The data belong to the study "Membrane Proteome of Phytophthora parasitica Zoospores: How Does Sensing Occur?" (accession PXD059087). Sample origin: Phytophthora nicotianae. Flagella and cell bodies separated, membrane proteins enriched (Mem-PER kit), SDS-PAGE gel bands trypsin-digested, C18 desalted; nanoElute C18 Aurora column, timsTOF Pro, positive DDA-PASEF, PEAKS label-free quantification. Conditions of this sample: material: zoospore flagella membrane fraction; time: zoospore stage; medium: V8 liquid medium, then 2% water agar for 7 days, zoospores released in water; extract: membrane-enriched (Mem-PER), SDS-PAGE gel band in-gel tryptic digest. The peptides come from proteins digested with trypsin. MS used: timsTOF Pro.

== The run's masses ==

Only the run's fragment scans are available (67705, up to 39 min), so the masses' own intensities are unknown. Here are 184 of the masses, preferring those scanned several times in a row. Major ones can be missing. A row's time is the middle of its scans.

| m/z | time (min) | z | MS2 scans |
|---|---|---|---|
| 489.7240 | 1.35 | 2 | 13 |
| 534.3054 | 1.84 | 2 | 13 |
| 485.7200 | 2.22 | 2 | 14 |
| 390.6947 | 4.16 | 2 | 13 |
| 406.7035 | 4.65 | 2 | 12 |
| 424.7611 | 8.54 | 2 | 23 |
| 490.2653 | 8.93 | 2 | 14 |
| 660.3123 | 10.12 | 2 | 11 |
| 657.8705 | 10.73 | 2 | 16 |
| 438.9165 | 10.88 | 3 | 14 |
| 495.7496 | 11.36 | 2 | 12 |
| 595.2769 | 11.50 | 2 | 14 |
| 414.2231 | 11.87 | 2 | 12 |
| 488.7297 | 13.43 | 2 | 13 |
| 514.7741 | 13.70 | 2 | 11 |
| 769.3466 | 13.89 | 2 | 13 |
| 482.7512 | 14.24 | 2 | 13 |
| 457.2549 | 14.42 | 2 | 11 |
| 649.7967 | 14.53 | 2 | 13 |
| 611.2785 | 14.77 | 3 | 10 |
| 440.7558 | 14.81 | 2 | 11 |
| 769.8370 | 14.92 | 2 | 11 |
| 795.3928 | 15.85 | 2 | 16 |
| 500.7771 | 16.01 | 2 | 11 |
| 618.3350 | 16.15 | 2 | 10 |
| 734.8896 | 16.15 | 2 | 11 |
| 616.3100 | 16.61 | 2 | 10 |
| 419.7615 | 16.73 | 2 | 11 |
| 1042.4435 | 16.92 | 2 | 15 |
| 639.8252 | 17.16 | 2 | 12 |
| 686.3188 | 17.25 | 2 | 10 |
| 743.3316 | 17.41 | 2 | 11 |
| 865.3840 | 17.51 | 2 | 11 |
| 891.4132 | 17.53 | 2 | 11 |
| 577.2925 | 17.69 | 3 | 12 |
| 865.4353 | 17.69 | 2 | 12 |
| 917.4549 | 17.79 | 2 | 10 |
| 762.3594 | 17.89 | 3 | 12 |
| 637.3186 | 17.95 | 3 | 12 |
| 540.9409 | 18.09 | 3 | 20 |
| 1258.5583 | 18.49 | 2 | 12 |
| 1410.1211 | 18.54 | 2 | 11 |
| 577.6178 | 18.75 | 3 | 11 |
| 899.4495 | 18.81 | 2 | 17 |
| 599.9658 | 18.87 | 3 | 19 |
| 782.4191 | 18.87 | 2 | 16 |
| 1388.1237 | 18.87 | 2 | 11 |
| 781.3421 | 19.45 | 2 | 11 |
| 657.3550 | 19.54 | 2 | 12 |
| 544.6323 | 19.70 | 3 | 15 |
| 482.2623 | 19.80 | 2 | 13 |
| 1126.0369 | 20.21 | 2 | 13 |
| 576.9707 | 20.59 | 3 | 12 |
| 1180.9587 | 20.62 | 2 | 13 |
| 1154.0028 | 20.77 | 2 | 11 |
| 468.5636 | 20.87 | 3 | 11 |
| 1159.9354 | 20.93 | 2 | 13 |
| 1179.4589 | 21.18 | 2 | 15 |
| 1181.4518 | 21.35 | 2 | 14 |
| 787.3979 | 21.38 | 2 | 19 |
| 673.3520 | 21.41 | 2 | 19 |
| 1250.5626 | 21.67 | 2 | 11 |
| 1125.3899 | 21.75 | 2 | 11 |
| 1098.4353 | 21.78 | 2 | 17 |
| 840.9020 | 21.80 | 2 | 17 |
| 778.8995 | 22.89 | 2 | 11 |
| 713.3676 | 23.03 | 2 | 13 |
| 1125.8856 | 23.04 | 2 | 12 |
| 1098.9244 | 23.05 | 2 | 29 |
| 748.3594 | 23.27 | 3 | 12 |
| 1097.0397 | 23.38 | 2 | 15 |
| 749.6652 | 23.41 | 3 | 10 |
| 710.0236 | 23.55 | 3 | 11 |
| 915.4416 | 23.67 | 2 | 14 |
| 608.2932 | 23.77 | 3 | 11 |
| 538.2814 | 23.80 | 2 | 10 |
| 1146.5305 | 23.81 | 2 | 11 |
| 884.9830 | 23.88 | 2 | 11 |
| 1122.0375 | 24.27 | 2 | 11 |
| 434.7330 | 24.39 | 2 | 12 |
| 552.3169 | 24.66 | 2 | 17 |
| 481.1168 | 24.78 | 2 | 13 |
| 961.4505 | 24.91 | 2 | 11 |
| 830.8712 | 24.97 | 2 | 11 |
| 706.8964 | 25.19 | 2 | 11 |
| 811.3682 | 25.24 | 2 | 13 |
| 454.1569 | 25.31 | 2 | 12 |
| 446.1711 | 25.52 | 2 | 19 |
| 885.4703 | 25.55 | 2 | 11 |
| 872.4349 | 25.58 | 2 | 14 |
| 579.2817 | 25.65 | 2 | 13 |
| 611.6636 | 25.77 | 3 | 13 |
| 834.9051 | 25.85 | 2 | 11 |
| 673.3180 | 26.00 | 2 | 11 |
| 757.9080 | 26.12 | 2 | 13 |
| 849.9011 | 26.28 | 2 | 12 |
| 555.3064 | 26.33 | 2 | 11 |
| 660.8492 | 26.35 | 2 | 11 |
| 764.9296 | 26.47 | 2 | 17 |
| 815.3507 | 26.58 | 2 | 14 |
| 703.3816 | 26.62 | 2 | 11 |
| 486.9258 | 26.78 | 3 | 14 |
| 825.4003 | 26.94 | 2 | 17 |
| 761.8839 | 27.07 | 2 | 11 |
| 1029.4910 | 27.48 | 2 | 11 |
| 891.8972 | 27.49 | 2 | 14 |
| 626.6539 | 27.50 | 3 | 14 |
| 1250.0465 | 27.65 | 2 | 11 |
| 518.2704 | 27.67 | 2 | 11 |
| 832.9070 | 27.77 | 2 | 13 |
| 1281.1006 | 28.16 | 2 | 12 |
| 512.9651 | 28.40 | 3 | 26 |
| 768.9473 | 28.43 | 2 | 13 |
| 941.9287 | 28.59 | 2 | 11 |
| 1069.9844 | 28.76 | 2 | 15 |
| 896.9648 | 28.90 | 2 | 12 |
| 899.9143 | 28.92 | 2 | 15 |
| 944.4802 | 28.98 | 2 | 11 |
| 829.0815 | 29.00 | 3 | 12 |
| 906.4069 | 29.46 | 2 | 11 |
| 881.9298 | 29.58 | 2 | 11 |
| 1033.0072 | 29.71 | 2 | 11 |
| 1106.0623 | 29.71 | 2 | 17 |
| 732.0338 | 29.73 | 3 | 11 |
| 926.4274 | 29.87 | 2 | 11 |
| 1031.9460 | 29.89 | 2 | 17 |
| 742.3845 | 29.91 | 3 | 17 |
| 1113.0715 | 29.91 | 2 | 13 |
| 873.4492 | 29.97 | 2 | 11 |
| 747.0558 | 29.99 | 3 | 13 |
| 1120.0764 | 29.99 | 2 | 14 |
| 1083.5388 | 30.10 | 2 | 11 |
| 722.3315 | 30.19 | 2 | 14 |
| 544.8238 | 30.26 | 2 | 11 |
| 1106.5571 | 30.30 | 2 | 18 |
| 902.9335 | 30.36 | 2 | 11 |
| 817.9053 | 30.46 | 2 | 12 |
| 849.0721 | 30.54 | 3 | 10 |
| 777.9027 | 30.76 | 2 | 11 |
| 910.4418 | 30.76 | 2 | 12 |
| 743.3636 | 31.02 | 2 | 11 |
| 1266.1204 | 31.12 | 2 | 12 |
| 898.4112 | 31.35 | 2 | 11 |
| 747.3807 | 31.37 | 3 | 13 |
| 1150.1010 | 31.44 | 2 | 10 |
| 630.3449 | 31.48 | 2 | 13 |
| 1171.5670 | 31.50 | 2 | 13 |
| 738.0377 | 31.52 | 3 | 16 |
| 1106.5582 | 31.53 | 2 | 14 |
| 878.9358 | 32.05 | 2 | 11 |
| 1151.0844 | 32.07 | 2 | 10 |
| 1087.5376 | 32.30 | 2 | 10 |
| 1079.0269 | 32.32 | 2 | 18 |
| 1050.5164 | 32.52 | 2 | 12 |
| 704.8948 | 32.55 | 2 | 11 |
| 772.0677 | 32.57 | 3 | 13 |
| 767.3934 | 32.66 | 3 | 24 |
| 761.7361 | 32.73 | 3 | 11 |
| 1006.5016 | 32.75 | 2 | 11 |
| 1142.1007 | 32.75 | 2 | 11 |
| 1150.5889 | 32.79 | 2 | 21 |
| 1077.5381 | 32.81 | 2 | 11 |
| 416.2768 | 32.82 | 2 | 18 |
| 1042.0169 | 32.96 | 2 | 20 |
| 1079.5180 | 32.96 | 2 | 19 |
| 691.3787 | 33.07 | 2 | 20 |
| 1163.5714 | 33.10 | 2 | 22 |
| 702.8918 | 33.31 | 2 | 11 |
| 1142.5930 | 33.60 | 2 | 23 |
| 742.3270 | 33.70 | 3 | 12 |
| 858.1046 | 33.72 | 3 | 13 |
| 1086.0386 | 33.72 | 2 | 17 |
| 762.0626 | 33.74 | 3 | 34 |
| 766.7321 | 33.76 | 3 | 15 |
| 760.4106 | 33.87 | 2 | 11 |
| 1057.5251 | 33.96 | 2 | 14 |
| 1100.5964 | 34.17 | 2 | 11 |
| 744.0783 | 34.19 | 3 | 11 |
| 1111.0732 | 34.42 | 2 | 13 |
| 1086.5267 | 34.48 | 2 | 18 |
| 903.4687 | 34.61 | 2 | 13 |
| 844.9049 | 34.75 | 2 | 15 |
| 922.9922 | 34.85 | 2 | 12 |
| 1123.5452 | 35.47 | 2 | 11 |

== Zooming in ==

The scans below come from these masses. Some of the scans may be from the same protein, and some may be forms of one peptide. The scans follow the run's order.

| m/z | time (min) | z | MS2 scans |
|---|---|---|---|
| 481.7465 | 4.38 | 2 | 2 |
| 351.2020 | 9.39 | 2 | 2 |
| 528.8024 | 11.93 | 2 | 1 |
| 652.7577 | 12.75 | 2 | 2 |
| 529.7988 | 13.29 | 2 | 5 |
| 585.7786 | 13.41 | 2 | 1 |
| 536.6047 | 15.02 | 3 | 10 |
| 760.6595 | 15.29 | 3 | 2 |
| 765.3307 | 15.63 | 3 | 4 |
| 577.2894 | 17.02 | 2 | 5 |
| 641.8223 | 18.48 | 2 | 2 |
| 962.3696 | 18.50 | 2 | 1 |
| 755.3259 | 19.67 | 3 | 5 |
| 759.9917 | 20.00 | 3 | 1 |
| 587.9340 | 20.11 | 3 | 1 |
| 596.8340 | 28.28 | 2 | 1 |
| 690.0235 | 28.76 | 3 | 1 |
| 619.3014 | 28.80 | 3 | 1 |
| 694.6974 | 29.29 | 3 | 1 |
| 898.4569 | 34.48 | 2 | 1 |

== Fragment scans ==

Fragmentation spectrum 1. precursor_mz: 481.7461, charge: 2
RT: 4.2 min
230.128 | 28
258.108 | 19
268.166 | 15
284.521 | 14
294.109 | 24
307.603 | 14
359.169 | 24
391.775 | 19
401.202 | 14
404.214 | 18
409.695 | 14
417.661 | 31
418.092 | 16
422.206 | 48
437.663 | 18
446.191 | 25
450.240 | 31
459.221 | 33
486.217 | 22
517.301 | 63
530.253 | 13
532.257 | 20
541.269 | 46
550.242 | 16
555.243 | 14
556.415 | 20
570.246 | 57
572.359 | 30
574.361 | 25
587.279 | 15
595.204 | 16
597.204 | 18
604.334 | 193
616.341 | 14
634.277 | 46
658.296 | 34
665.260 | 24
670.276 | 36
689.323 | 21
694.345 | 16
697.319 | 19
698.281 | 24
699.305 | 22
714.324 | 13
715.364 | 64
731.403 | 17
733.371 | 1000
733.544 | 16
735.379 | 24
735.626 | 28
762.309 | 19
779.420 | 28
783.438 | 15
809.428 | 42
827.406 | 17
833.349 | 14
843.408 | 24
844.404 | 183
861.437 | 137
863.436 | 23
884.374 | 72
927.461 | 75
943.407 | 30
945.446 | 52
Putative IDs:
1. TQESLEAGK, probability 99%
Matched peaks:
404.214,y4
517.301,y5
604.334,y6
733.371,y7
861.437,y8
446.191,b4
715.364,y7-H2O
844.404,y8-NH3
541.269,b5-H2O
258.108,internal QE

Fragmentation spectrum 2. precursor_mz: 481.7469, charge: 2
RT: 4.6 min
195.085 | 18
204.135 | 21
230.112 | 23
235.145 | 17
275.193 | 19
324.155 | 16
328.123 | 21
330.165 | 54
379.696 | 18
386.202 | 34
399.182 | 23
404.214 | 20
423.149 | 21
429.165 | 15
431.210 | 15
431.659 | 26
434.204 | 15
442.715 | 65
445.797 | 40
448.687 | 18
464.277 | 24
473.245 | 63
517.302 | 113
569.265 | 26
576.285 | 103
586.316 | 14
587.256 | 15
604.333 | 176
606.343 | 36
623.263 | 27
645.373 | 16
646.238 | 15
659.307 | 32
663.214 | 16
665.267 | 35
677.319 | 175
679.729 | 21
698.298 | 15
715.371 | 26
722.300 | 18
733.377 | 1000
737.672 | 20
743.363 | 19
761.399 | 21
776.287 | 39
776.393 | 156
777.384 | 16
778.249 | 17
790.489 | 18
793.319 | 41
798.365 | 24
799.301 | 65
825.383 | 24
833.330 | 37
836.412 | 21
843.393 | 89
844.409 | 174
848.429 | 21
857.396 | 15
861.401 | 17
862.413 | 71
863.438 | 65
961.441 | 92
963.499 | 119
Same precursor as scan 1 and at about the same time. Shared peaks include scan 1's y4, y5, y6 and y7.
Putative IDs:
1. TQESLEAGK, probability 99%
Matched peaks:
204.135,y2
404.214,y4
517.302,y5
604.333,y6
733.377,y7
230.112,b2
386.202,y4-H2O
586.316,y6-H2O
715.371,y7-H2O
844.409,y8-NH3
429.165,b4-NH3
798.365,b8-H2O
330.165,internal ESL

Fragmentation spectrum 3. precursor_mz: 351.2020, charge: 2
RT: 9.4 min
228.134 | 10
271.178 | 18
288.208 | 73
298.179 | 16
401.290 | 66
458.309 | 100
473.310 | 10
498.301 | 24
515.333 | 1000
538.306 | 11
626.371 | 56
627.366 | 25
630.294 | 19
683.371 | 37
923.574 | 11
Putative IDs:
1. GEGGILR, probability 99%
Matched peaks:
288.208,y2
401.290,y3
458.309,y4
515.333,y5
271.178,y2-NH3
498.301,y5-NH3
626.371,y6-H2O
228.134,internal GGI

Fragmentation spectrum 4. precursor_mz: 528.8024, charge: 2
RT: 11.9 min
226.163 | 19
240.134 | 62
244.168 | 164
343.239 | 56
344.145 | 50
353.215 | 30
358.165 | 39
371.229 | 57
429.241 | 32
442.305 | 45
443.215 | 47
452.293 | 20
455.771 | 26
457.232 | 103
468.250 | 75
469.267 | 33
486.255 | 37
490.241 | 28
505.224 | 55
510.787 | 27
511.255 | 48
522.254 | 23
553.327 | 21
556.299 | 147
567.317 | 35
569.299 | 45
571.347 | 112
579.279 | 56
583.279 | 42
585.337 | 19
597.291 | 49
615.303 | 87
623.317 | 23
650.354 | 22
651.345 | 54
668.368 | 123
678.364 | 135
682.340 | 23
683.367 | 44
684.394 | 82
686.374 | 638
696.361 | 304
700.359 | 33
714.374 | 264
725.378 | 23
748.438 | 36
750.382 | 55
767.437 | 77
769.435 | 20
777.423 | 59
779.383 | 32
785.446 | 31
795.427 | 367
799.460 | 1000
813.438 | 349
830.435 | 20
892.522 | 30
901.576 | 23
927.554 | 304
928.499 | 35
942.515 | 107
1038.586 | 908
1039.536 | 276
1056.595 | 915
Putative IDs:
1. EKIDEVVPK, probability 99%
Matched peaks:
244.168,y2
343.239,y3
442.305,y4
571.347,y5
686.374,y6
799.460,y7
927.554,y8
371.229,b3
486.255,b4
615.303,b5
714.374,b6
813.438,b7
668.368,y6-H2O
455.771,y8-NH3++
240.134,b2-H2O
353.215,b3-H2O
468.250,b4-H2O
597.291,b5-H2O
696.361,b6-H2O
795.427,b7-H2O
785.446,a7
1056.595,prec
344.145,internal DEV
358.165,internal IDE
443.215,internal DEVV
457.232,internal IDEV

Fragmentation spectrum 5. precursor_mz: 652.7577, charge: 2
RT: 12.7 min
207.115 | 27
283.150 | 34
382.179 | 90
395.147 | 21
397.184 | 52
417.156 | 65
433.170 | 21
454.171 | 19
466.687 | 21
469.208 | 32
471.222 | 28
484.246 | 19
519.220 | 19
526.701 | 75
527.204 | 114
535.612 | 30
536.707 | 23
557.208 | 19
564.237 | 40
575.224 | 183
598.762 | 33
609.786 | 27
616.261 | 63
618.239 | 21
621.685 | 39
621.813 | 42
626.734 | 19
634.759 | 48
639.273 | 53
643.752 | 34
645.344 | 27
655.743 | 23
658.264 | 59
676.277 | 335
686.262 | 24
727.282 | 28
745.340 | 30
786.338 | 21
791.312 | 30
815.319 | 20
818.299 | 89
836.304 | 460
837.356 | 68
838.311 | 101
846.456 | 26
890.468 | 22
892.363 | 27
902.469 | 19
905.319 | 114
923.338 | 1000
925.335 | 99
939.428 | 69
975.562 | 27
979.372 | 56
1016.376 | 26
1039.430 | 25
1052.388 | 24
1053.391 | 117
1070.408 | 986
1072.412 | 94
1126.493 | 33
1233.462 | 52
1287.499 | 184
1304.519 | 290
Putative IDs:
1. AYFSC[Carbamidomethyl]TSAHTC[Carbamidomethyl], probability 99%
Matched peaks:
417.156,y3
575.224,y5
676.277,y6
836.304,y7
923.338,y8
1070.408,y9
1233.462,y10
382.179,b3
469.208,b4
557.208,y5-H2O
658.264,y6-H2O
818.299,y7-H2O
905.319,y8-H2O
1052.388,y9-H2O
526.701,y9-H2O++
207.115,a2
643.752,prec-H2O++
397.184,internal TSAH

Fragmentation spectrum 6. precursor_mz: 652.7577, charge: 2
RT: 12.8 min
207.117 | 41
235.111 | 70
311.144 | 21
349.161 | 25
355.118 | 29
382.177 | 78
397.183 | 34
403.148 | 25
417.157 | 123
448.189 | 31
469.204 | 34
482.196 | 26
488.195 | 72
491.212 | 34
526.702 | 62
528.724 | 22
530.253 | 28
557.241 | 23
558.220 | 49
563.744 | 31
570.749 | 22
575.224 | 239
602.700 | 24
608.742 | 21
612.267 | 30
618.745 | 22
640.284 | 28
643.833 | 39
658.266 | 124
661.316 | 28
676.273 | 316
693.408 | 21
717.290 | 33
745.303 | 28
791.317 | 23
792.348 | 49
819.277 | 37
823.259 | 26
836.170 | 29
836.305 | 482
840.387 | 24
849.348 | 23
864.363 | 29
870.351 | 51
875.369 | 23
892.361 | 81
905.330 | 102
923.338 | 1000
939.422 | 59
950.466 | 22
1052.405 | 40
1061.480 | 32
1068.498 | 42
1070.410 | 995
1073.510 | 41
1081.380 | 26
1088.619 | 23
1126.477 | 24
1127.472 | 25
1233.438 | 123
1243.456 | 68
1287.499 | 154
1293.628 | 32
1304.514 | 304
Same precursor as scan 5 and at about the same time. Recurring here: scan 5's b3, b4, y3, y5, y6, y7, y8 and y9.
Putative IDs:
1. AYFSC[Carbamidomethyl]TSAHTC[Carbamidomethyl], probability 99%
Matched peaks:
417.157,y3
488.195,y4
575.224,y5
676.273,y6
836.305,y7
923.338,y8
1070.410,y9
235.111,b2
382.177,b3
469.204,b4
1126.477,b10
563.744,b10++
658.266,y6-H2O
905.330,y8-H2O
1052.405,y9-H2O
526.702,y9-H2O++
870.351,b8-H2O
1304.514,prec
397.183,internal TSAH
1127.472,b10 13C

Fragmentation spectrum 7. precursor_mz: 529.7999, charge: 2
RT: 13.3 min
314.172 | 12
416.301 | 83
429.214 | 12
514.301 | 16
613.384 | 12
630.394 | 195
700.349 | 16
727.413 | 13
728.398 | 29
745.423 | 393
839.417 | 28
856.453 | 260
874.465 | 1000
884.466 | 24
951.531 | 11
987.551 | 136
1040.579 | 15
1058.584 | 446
Putative IDs:
1. AIEDVDKLR, probability 99%
Matched peaks:
416.301,y3
630.394,y5
745.423,y6
874.465,y7
987.551,y8
314.172,b3
514.301,y4-NH3
727.413,y6-H2O
728.398,y6-NH3
856.453,y7-H2O
1058.584,prec

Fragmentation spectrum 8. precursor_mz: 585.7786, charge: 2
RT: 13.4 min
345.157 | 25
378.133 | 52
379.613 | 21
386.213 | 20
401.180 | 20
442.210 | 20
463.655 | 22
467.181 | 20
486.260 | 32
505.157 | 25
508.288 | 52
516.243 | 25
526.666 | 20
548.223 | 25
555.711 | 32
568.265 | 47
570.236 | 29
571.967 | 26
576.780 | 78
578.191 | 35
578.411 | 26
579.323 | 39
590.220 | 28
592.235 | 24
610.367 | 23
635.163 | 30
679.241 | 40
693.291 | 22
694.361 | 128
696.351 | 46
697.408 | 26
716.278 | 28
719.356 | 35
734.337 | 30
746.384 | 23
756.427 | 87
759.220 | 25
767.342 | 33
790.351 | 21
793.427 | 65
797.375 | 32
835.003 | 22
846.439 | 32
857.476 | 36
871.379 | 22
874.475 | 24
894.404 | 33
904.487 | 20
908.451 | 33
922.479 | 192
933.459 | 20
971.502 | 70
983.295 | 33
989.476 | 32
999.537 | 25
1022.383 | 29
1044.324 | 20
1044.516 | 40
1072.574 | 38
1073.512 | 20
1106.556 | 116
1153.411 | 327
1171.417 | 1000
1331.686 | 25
Putative IDs:
1. TM[Oxidation]Q[Deamidated]VDAAVYR, probability 99%
Matched peaks:
508.288,y4
579.323,y5
694.361,y6
793.427,y7
922.479,y8
378.133,b3
592.235,b5
716.278,b7-H2O
576.780,prec-H2O++

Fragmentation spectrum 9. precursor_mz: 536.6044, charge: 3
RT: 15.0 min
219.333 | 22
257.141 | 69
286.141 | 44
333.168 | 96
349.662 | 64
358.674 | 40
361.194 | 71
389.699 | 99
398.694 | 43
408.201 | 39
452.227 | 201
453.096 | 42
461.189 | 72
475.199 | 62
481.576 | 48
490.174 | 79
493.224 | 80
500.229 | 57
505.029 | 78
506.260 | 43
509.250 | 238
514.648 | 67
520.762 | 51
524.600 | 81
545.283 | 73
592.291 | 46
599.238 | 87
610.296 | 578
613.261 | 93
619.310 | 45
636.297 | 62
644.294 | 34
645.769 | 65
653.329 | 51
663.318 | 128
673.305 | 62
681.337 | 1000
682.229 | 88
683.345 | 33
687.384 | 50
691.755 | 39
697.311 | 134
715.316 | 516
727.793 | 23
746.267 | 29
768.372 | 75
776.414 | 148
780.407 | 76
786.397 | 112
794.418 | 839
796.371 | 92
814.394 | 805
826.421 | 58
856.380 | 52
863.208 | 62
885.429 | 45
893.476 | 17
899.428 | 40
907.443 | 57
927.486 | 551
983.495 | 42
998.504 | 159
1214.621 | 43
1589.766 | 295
Putative IDs:
1. FHTNNTVLATGGYGR, probability 99%
Matched peaks:
452.227,y4
509.250,y5
610.296,y6
681.337,y7
794.418,y8
893.476,y9
500.229,b4
715.316,b6
814.394,b7
927.486,b8
998.504,b9
592.291,y6-H2O
663.318,y7-H2O
776.414,y8-H2O
653.329,y13-H2O++
697.311,b6-H2O
796.371,b7-H2O
398.694,b7-H2O++
257.141,a2
786.397,a7

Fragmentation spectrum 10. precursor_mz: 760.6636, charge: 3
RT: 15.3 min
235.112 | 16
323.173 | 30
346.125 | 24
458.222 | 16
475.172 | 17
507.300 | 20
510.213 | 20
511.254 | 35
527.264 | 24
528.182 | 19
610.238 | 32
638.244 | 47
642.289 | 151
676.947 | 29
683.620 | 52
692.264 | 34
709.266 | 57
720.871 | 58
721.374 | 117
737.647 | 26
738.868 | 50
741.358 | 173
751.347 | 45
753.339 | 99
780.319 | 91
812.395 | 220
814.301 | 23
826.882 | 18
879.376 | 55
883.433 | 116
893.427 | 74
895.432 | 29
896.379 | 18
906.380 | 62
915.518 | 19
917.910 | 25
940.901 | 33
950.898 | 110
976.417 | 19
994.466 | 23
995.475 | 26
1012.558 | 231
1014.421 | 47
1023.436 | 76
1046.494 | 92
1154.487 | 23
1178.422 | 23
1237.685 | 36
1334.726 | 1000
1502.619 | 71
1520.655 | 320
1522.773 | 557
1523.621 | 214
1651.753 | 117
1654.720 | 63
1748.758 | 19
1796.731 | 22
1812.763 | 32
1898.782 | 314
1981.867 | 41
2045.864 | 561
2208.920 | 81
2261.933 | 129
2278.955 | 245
Against scan 5, the neutral mass is about 975.47 Da heavier. Moved by the same mass: that scan's y6 to 1651.753 (y16 here), y8 to 1898.782 (y18 here), y9 to 2045.864 (y19 here), y10 to 2208.920 (y20 here).
Putative IDs:
1. AYFSC[Carbamidomethyl]TSAHTC[Carbamidomethyl]TGDGTGM[Oxidation]ALR, probability 90%
Matched peaks:
721.374,y7
893.427,y9
994.466,y10
1154.487,y11
1651.753,y16
906.380,y17++
1898.782,y18
2045.864,y19
1023.436,y19++
2208.920,y20
235.112,b2
940.901,y18-H2O++
1981.867,y19-CH4SO
1014.421,y19-H2O++
995.475,y10 13C

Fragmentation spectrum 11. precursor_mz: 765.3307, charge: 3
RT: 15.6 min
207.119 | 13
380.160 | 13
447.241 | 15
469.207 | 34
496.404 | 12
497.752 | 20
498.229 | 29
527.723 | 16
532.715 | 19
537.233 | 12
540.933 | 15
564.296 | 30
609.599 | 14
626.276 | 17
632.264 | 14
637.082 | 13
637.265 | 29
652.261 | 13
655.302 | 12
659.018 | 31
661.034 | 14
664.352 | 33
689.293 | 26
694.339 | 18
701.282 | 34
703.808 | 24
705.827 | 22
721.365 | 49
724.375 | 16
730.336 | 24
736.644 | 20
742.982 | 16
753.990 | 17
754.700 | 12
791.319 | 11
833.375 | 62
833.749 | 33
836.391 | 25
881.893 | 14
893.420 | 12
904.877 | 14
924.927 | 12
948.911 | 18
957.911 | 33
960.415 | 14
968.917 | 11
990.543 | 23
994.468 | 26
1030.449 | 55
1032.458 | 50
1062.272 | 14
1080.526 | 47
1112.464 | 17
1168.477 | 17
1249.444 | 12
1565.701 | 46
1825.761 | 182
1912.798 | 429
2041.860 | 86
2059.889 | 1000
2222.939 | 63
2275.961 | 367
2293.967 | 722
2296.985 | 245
Relative to scan 10, the neutral mass is about 14.00 Da heavier. Recurring here: scan 10's y7, y9 and y10. Moved by the same mass, divided by the ion's charge: scan 10's y18 to 1912.798, y19 to 2059.889, y19++ to 1030.449, y20 to 2222.939.
Putative IDs:
1. AYFSC[Carbamidomethyl]TSAHTC[Propionamide]TGDGTGM[Oxidation]ALR, probability 70%
Matched peaks:
664.352,y6
721.365,y7
836.391,y8
893.420,y9
994.468,y10
703.808,y13++
833.375,y16++
1825.761,y17
1912.798,y18
2059.889,y19
1030.449,y19++
2222.939,y20
469.207,b4
701.282,b12++
626.276,y12-H2O++
730.336,y14-H2O++
904.877,y17-NH3++
2041.860,y19-H2O
2293.967,prec

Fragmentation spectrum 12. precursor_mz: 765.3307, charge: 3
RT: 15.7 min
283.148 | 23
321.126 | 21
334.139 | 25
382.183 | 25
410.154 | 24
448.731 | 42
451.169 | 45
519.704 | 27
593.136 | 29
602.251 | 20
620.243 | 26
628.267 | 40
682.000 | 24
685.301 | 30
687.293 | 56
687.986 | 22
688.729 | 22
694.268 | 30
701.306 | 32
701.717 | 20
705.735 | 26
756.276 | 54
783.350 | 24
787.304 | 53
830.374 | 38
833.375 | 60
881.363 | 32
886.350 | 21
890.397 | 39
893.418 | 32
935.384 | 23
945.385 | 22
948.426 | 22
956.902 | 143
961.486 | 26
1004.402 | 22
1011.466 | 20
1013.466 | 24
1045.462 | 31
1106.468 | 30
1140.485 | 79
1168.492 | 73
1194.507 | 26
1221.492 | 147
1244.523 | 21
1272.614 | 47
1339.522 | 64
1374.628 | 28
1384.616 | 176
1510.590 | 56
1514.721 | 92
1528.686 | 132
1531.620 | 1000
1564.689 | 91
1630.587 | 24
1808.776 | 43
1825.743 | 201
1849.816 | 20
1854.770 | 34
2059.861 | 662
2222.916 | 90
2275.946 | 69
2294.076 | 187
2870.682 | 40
Putative IDs:
1. AYFSC[Carbamidomethyl]TSAHTC[Propionamide]TGDGTGM[Oxidation]ALR, probability 40%
Matched peaks:
893.418,y9
1168.492,y11
1564.689,y15
833.375,y16++
1825.743,y17
956.902,y18++
2059.861,y19
687.293,y19+++
2222.916,y20
382.183,b3
787.304,b14++

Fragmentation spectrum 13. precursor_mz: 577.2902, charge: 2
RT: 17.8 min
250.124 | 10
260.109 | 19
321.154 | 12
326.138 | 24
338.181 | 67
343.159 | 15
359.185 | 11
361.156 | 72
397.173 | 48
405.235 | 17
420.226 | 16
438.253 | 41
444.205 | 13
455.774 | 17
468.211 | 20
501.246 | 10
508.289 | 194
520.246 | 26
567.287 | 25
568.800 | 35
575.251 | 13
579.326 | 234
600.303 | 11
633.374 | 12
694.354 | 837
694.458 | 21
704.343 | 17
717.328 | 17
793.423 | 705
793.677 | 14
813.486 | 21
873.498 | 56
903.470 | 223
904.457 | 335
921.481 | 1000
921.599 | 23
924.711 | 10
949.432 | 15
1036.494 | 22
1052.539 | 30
Against scan 8, the neutral mass is about 16.98 Da lighter. Recurring here: that scan's y4, y5, y6 and y7. Shifted by that mass: scan 8's b3 to 361.156, b5 to 575.251.
Putative IDs:
1. TMQVDAAVYR, probability 99%
Matched peaks:
338.181,y2
508.289,y4
579.326,y5
694.354,y6
793.423,y7
921.481,y8
361.156,b3
575.251,b5
717.328,b7
321.154,y2-NH3
420.226,y3-NH3
903.470,y8-H2O
904.457,y8-NH3
260.109,internal MQ

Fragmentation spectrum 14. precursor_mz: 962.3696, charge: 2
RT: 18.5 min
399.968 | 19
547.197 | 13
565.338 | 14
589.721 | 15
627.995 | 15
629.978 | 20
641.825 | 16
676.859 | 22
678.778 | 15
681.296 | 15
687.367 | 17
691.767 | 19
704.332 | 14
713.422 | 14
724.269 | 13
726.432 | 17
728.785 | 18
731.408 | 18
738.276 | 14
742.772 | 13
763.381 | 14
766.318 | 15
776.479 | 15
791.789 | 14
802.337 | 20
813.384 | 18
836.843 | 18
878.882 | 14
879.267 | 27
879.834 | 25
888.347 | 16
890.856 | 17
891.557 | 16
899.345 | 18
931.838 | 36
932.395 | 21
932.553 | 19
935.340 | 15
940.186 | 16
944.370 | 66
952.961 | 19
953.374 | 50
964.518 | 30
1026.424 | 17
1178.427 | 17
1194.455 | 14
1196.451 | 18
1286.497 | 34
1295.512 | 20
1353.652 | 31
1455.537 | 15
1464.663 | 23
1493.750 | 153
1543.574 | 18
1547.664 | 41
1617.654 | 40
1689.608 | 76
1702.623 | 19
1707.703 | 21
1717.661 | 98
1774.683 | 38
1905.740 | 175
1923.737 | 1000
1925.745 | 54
Against scan 5, the neutral mass is about 619.22 Da heavier. Shifted by that mass: that scan's y5 to 1194.455 (y12 here), y6 to 1295.512 (y13 here), y7 to 1455.537 (y14 here).
Putative IDs:
1. AYFSC[Carbamidomethyl]TSAHTC[Carbamidomethyl]TGDGTGM, probability 90%
Matched peaks:
1194.455,y12
1295.512,y13
1455.537,y14
1286.497,b11
1717.661,b16
1774.683,b17
953.374,prec-H2O++
1923.737,prec

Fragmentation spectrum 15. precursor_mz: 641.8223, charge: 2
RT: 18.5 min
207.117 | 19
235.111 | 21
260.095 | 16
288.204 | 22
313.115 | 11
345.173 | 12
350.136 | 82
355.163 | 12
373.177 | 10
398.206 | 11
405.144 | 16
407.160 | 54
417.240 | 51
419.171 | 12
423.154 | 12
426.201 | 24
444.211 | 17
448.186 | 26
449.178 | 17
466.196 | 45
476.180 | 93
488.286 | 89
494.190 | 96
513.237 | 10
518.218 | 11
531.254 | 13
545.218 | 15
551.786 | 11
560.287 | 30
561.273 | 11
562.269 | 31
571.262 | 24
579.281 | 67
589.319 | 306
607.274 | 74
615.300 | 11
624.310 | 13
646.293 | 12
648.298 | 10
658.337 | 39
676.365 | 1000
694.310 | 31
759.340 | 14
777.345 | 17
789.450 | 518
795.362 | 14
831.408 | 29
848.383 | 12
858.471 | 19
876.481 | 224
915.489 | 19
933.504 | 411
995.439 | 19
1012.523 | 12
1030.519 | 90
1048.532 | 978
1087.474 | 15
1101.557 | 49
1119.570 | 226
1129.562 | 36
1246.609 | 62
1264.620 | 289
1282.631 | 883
Putative IDs:
1. YADGSISTAELR, probability 99%
Matched peaks:
288.204,y2
488.286,y4
676.365,y6
789.450,y7
876.481,y8
933.504,y9
1048.532,y10
1119.570,y11
560.287,y11++
235.111,b2
350.136,b3
407.160,b4
494.190,b5
607.274,b6
694.310,b7
795.362,b8
995.439,b10
858.471,y8-H2O
915.489,y9-H2O
1030.519,y10-H2O
1101.557,y11-H2O
476.180,b5-H2O
777.345,b8-H2O
848.383,b9-H2O
466.196,a5
579.281,a6
1282.631,prec

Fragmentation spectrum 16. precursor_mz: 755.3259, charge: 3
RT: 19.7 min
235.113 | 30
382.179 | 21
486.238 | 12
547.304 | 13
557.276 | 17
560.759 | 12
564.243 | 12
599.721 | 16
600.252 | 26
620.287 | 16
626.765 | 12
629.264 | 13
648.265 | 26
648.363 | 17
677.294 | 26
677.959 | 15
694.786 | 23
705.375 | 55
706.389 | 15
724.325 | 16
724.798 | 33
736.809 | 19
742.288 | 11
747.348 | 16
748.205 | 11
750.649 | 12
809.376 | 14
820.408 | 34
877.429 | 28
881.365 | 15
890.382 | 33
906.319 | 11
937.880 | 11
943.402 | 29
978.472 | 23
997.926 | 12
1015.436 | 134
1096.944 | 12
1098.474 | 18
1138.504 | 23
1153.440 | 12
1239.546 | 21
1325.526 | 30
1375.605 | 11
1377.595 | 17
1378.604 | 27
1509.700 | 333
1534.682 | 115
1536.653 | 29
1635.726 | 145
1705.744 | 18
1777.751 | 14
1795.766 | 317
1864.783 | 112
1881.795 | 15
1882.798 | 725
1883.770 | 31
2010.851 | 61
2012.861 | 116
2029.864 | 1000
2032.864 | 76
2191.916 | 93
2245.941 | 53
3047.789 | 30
Relative to scan 10, the neutral mass is about 16.01 Da lighter. Shared peaks include that scan's b2. Moved by the same mass: that scan's y7 to 705.375, y9 to 877.429, y10 to 978.472, y16 to 1635.726, y18 to 1882.798.
Putative IDs:
1. AYFSC[Carbamidomethyl]TSAHTC[Carbamidomethyl]TGDGTGMALR, probability 99%
Matched peaks:
547.304,y5
705.375,y7
820.408,y8
877.429,y9
978.472,y10
1138.504,y11
1239.546,y12
620.287,y12++
724.325,y14++
1534.682,y15
1635.726,y16
1795.766,y17
1882.798,y18
2029.864,y19
1015.436,y19++
677.294,y19+++
235.113,b2
382.179,b3
1777.751,y17-H2O
1864.783,y18-H2O
2012.861,y19-NH3

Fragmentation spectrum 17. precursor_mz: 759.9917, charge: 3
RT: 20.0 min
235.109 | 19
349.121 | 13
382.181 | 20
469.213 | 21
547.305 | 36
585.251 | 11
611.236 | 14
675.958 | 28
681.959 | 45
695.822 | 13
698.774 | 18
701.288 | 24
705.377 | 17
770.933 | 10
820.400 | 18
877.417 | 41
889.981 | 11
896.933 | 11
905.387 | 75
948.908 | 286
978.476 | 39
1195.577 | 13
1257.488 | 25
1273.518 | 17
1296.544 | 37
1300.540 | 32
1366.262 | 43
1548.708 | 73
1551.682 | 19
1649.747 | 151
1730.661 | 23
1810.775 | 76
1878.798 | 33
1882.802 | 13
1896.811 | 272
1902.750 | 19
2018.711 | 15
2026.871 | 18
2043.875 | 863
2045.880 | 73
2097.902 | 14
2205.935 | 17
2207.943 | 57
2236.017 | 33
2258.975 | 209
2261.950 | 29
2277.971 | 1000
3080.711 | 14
Against scan 16, the neutral mass is about 14.00 Da heavier. Recurring here: that scan's b2, b3, y5, y7, y8, y9 and y10. Shifted by that mass: scan 16's y15 to 1548.708, y16 to 1649.747, y18 to 1896.811, y19 to 2043.875.
Putative IDs:
1. AYFSC[Carbamidomethyl]TSAHTC[Propionamide]TGDGTGMALR, probability 70%
Matched peaks:
547.305,y5
705.377,y7
820.400,y8
877.417,y9
978.476,y10
695.822,y13++
1548.708,y15
1649.747,y16
905.387,y17++
1896.811,y18
948.908,y18++
2043.875,y19
235.109,b2
382.181,b3
469.213,b4
1300.540,b11
701.288,b12++
1878.798,y18-H2O
2026.871,y19-NH3
611.236,b5-H2O
2277.971,prec
349.121,internal SC[Carbamidomethyl]T

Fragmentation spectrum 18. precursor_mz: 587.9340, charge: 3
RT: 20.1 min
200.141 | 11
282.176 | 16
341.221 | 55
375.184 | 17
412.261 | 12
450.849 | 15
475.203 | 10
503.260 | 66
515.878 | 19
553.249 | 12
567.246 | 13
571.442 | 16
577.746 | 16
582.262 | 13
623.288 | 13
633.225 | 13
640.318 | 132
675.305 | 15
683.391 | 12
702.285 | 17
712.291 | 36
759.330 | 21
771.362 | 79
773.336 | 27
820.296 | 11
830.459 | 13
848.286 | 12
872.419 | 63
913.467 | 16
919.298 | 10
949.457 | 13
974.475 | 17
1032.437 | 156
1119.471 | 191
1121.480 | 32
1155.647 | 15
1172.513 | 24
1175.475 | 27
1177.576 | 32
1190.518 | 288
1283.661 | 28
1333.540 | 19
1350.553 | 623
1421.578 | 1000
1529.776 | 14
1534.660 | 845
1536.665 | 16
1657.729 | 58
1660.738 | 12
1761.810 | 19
Putative IDs:
1. NLLAC[Carbamidomethyl]ASC[Carbamidomethyl]TMHGAEAR, probability 99%
Matched peaks:
503.260,y5
640.318,y6
771.362,y7
872.419,y8
1032.437,y9
1119.471,y10
1190.518,y11
1350.553,y12
1421.578,y13
1534.660,y14
341.221,b3
412.261,b4
623.288,y6-NH3
1172.513,y11-H2O
1333.540,y12-NH3
702.285,y13-H2O++
759.330,y14-NH3++
200.141,a2
582.262,prec-NH3+++

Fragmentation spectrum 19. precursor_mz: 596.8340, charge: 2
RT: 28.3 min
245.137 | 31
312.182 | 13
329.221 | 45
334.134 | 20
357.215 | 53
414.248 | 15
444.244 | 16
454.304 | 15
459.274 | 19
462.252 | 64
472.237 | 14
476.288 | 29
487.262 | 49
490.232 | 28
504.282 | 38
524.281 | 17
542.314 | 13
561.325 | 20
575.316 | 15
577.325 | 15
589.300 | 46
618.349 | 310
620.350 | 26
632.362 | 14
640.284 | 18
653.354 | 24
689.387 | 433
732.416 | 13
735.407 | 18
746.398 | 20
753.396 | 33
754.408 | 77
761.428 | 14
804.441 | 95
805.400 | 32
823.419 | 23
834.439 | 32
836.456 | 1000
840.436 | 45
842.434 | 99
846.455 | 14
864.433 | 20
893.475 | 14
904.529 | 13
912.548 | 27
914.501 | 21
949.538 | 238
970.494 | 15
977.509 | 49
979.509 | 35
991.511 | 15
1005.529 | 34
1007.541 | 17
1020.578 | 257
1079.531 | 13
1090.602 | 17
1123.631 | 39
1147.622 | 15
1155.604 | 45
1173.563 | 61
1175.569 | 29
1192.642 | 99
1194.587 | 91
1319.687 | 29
Putative IDs:
1. TAAIFAGVDVTK, probability 99%
Matched peaks:
462.252,y4
561.325,y5
618.349,y6
689.387,y7
836.456,y8
949.538,y9
1020.578,y10
357.215,b4
504.282,b5
575.316,b6
329.221,y3-H2O
444.244,y4-H2O
476.288,a5

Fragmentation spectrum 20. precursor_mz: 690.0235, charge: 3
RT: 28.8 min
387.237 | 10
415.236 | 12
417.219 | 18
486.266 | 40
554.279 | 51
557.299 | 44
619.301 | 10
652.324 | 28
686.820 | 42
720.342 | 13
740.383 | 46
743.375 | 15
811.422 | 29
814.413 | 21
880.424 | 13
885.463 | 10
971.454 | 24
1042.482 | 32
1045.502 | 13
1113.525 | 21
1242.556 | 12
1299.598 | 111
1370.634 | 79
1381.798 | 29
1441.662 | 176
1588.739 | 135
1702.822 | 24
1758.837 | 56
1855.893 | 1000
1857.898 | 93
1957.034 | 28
Putative IDs:
1. IVPGLFAAGEAAC[Carbamidomethyl]ASVHGANR, probability 99%
Matched peaks:
417.219,y4
554.279,y5
740.383,y7
811.422,y8
971.454,y9
1042.482,y10
1113.525,y11
1242.556,y12
1299.598,y13
1370.634,y14
1441.662,y15
1588.739,y16
1758.837,y18
1855.893,y19
619.301,y19+++
652.324,y20+++
415.236,internal PGLF

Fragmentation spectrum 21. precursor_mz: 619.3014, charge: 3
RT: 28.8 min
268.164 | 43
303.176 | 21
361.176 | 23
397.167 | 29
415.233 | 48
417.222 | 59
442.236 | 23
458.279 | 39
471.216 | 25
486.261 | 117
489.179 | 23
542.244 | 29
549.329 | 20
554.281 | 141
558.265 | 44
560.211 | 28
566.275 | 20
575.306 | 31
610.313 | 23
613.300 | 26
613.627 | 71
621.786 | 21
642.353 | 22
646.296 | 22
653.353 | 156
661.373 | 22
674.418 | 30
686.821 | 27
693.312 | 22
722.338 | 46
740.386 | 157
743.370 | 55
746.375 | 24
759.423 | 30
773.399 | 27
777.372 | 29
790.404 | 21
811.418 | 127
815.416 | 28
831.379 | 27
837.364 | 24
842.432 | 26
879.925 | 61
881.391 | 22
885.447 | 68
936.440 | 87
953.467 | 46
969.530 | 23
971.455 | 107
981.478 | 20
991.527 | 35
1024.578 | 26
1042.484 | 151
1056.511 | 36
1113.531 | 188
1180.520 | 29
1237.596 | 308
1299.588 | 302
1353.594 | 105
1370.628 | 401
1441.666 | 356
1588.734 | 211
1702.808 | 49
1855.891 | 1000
Compared with scan 20, this peptide measures about 212.17 Da lighter. Recurring here: scan 20's y8, y9, y10, y11, y13, y14, y15 and y16.
Putative IDs:
1. PGLFAAGEAAC[Carbamidomethyl]ASVHGANR, probability 99%
Matched peaks:
417.222,y4
554.281,y5
653.353,y6
740.386,y7
811.418,y8
971.455,y9
1042.484,y10
1113.531,y11
621.786,y12++
1299.588,y13
1370.628,y14
1441.666,y15
1588.734,y16
879.925,y18++
268.164,b3
415.233,b4
743.370,b8
885.447,b10
1353.594,y14-NH3
613.300,prec-H2O+++
613.627,prec-NH3+++
1855.891,prec

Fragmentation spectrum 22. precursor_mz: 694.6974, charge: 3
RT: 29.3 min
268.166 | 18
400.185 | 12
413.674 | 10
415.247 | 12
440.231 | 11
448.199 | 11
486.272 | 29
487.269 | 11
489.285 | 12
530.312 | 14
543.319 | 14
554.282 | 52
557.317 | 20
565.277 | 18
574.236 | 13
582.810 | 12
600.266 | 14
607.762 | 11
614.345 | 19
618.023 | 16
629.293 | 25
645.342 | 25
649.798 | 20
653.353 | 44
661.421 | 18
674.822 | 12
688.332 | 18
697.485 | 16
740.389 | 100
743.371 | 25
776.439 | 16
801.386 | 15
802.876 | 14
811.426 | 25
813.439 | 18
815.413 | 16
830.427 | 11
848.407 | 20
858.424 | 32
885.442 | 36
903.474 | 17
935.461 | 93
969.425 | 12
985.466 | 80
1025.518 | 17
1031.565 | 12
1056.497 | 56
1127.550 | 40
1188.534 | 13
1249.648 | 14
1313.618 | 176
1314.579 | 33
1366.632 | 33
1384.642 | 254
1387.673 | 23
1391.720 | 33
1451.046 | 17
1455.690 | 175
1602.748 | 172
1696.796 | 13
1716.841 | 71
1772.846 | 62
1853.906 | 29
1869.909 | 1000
Compared with scan 20, the neutral mass is about 14.02 Da heavier. Recurring here: that scan's y5, y7 and y8. Moved by the same mass: that scan's y9 to 985.466, y10 to 1056.497, y11 to 1127.550, y13 to 1313.618, y14 to 1384.642.
Putative IDs:
1. IVPGLFAAGEAAC[Propionamide]ASVHGANR, probability 90%
Matched peaks:
554.282,y5
653.353,y6
740.389,y7
811.426,y8
985.466,y9
1056.497,y10
1127.550,y11
1313.618,y13
1384.642,y14
1455.690,y15
1602.748,y16
858.424,y17++
1772.846,y18
1869.909,y19
935.461,y19++
1366.632,y14-H2O
268.166,internal PGL
486.272,internal PGLFA

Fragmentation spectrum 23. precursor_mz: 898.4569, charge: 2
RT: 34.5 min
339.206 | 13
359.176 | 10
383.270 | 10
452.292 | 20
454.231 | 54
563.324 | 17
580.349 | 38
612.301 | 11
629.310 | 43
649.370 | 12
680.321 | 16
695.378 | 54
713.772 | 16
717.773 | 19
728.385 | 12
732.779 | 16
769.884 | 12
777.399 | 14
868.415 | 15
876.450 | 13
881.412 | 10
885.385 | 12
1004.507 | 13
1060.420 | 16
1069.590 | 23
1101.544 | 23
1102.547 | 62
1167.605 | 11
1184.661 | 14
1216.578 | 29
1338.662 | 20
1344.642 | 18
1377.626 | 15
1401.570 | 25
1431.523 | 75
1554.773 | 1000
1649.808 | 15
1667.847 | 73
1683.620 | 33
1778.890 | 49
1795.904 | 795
Putative IDs:
1. AGIPLQDPEFVQFHPT, probability 99%
Matched peaks:
629.310,y5
728.385,y6
1004.507,y8
1101.544,y9
1216.578,y10
1344.642,y11
1554.773,y13
1667.847,y14
339.206,b4
452.292,b5
580.349,b6
695.378,b7
1167.605,b11
563.324,b6-NH3
454.231,internal PLQD

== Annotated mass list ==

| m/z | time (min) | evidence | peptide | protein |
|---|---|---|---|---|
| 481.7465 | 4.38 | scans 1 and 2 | TQESLEAGK | Succinate dehydrogenase [ubiquinone] flavoprotein subunit, mitochondrial (W2M498) |
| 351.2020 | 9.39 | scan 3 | GEGGILR | Succinate dehydrogenase [ubiquinone] flavoprotein subunit, mitochondrial (W2M498) |
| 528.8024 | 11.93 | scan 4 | EKIDEVVPK | Succinate dehydrogenase [ubiquinone] flavoprotein subunit, mitochondrial (W2M498) |
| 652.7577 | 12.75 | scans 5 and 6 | AYFSC[Carbamidomethyl]TSAHTC[Carbamidomethyl] | Succinate dehydrogenase [ubiquinone] flavoprotein subunit, mitochondrial (W2M498) |
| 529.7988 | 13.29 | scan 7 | AIEDVDKLR | Succinate dehydrogenase [ubiquinone] flavoprotein subunit, mitochondrial (W2M498) |
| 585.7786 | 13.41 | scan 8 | TM[Oxidation]Q[Deamidated]VDAAVYR | Succinate dehydrogenase [ubiquinone] flavoprotein subunit, mitochondrial (W2M498) |
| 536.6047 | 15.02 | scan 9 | FHTNNTVLATGGYGR | Succinate dehydrogenase [ubiquinone] flavoprotein subunit, mitochondrial (W2M498) |
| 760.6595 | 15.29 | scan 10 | AYFSC[Carbamidomethyl]TSAHTC[Carbamidomethyl]TGDGTGM[Oxidation]ALR | Succinate dehydrogenase [ubiquinone] flavoprotein subunit, mitochondrial (W2M498) |
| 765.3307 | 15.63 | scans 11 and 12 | AYFSC[Carbamidomethyl]TSAHTC[Propionamide]TGDGTGM[Oxidation]ALR (uncertain) | Succinate dehydrogenase [ubiquinone] flavoprotein subunit, mitochondrial (W2M498), if the peptide is right |
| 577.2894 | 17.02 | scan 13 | TMQVDAAVYR | Succinate dehydrogenase [ubiquinone] flavoprotein subunit, mitochondrial (W2M498) |
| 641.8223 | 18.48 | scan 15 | YADGSISTAELR | Succinate dehydrogenase [ubiquinone] flavoprotein subunit, mitochondrial (W2M498) |
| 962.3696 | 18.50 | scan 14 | AYFSC[Carbamidomethyl]TSAHTC[Carbamidomethyl]TGDGTGM | Succinate dehydrogenase [ubiquinone] flavoprotein subunit, mitochondrial (W2M498) |
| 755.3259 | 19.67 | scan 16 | AYFSC[Carbamidomethyl]TSAHTC[Carbamidomethyl]TGDGTGMALR | Succinate dehydrogenase [ubiquinone] flavoprotein subunit, mitochondrial (W2M498) |
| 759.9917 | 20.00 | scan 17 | AYFSC[Carbamidomethyl]TSAHTC[Propionamide]TGDGTGMALR (uncertain) | Succinate dehydrogenase [ubiquinone] flavoprotein subunit, mitochondrial (W2M498), if the peptide is right |
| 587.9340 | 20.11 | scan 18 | NLLAC[Carbamidomethyl]ASC[Carbamidomethyl]TMHGAEAR | Succinate dehydrogenase [ubiquinone] flavoprotein subunit, mitochondrial (W2M498) |
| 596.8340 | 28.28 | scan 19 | TAAIFAGVDVTK | Succinate dehydrogenase [ubiquinone] flavoprotein subunit, mitochondrial (W2M498) |
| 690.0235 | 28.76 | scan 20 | IVPGLFAAGEAAC[Carbamidomethyl]ASVHGANR | Succinate dehydrogenase [ubiquinone] flavoprotein subunit, mitochondrial (W2M498) |
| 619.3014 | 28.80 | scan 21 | PGLFAAGEAAC[Carbamidomethyl]ASVHGANR | Succinate dehydrogenase [ubiquinone] flavoprotein subunit, mitochondrial (W2M498) |
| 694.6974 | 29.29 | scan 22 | IVPGLFAAGEAAC[Propionamide]ASVHGANR | Succinate dehydrogenase [ubiquinone] flavoprotein subunit, mitochondrial (W2M498) |
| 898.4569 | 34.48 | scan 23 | AGIPLQDPEFVQFHPT | Succinate dehydrogenase [ubiquinone] flavoprotein subunit, mitochondrial (W2M498) |

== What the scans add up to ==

- Scans 1, 2, 3, 4, 5, 6, 7, 8, 9, 10, 13, 14, 15, 16, 18, 19, 20, 21, 22 and 23: 15 peptides of Succinate dehydrogenase [ubiquinone] flavoprotein subunit, mitochondrial (L917_00156, W2M498). These scans cover residues 237-288, 303-309, 376-387, 430-450, 491-511, 517-544 and 569-584 of its 645 residues. Scans 11, 12 and 17 may belong here too.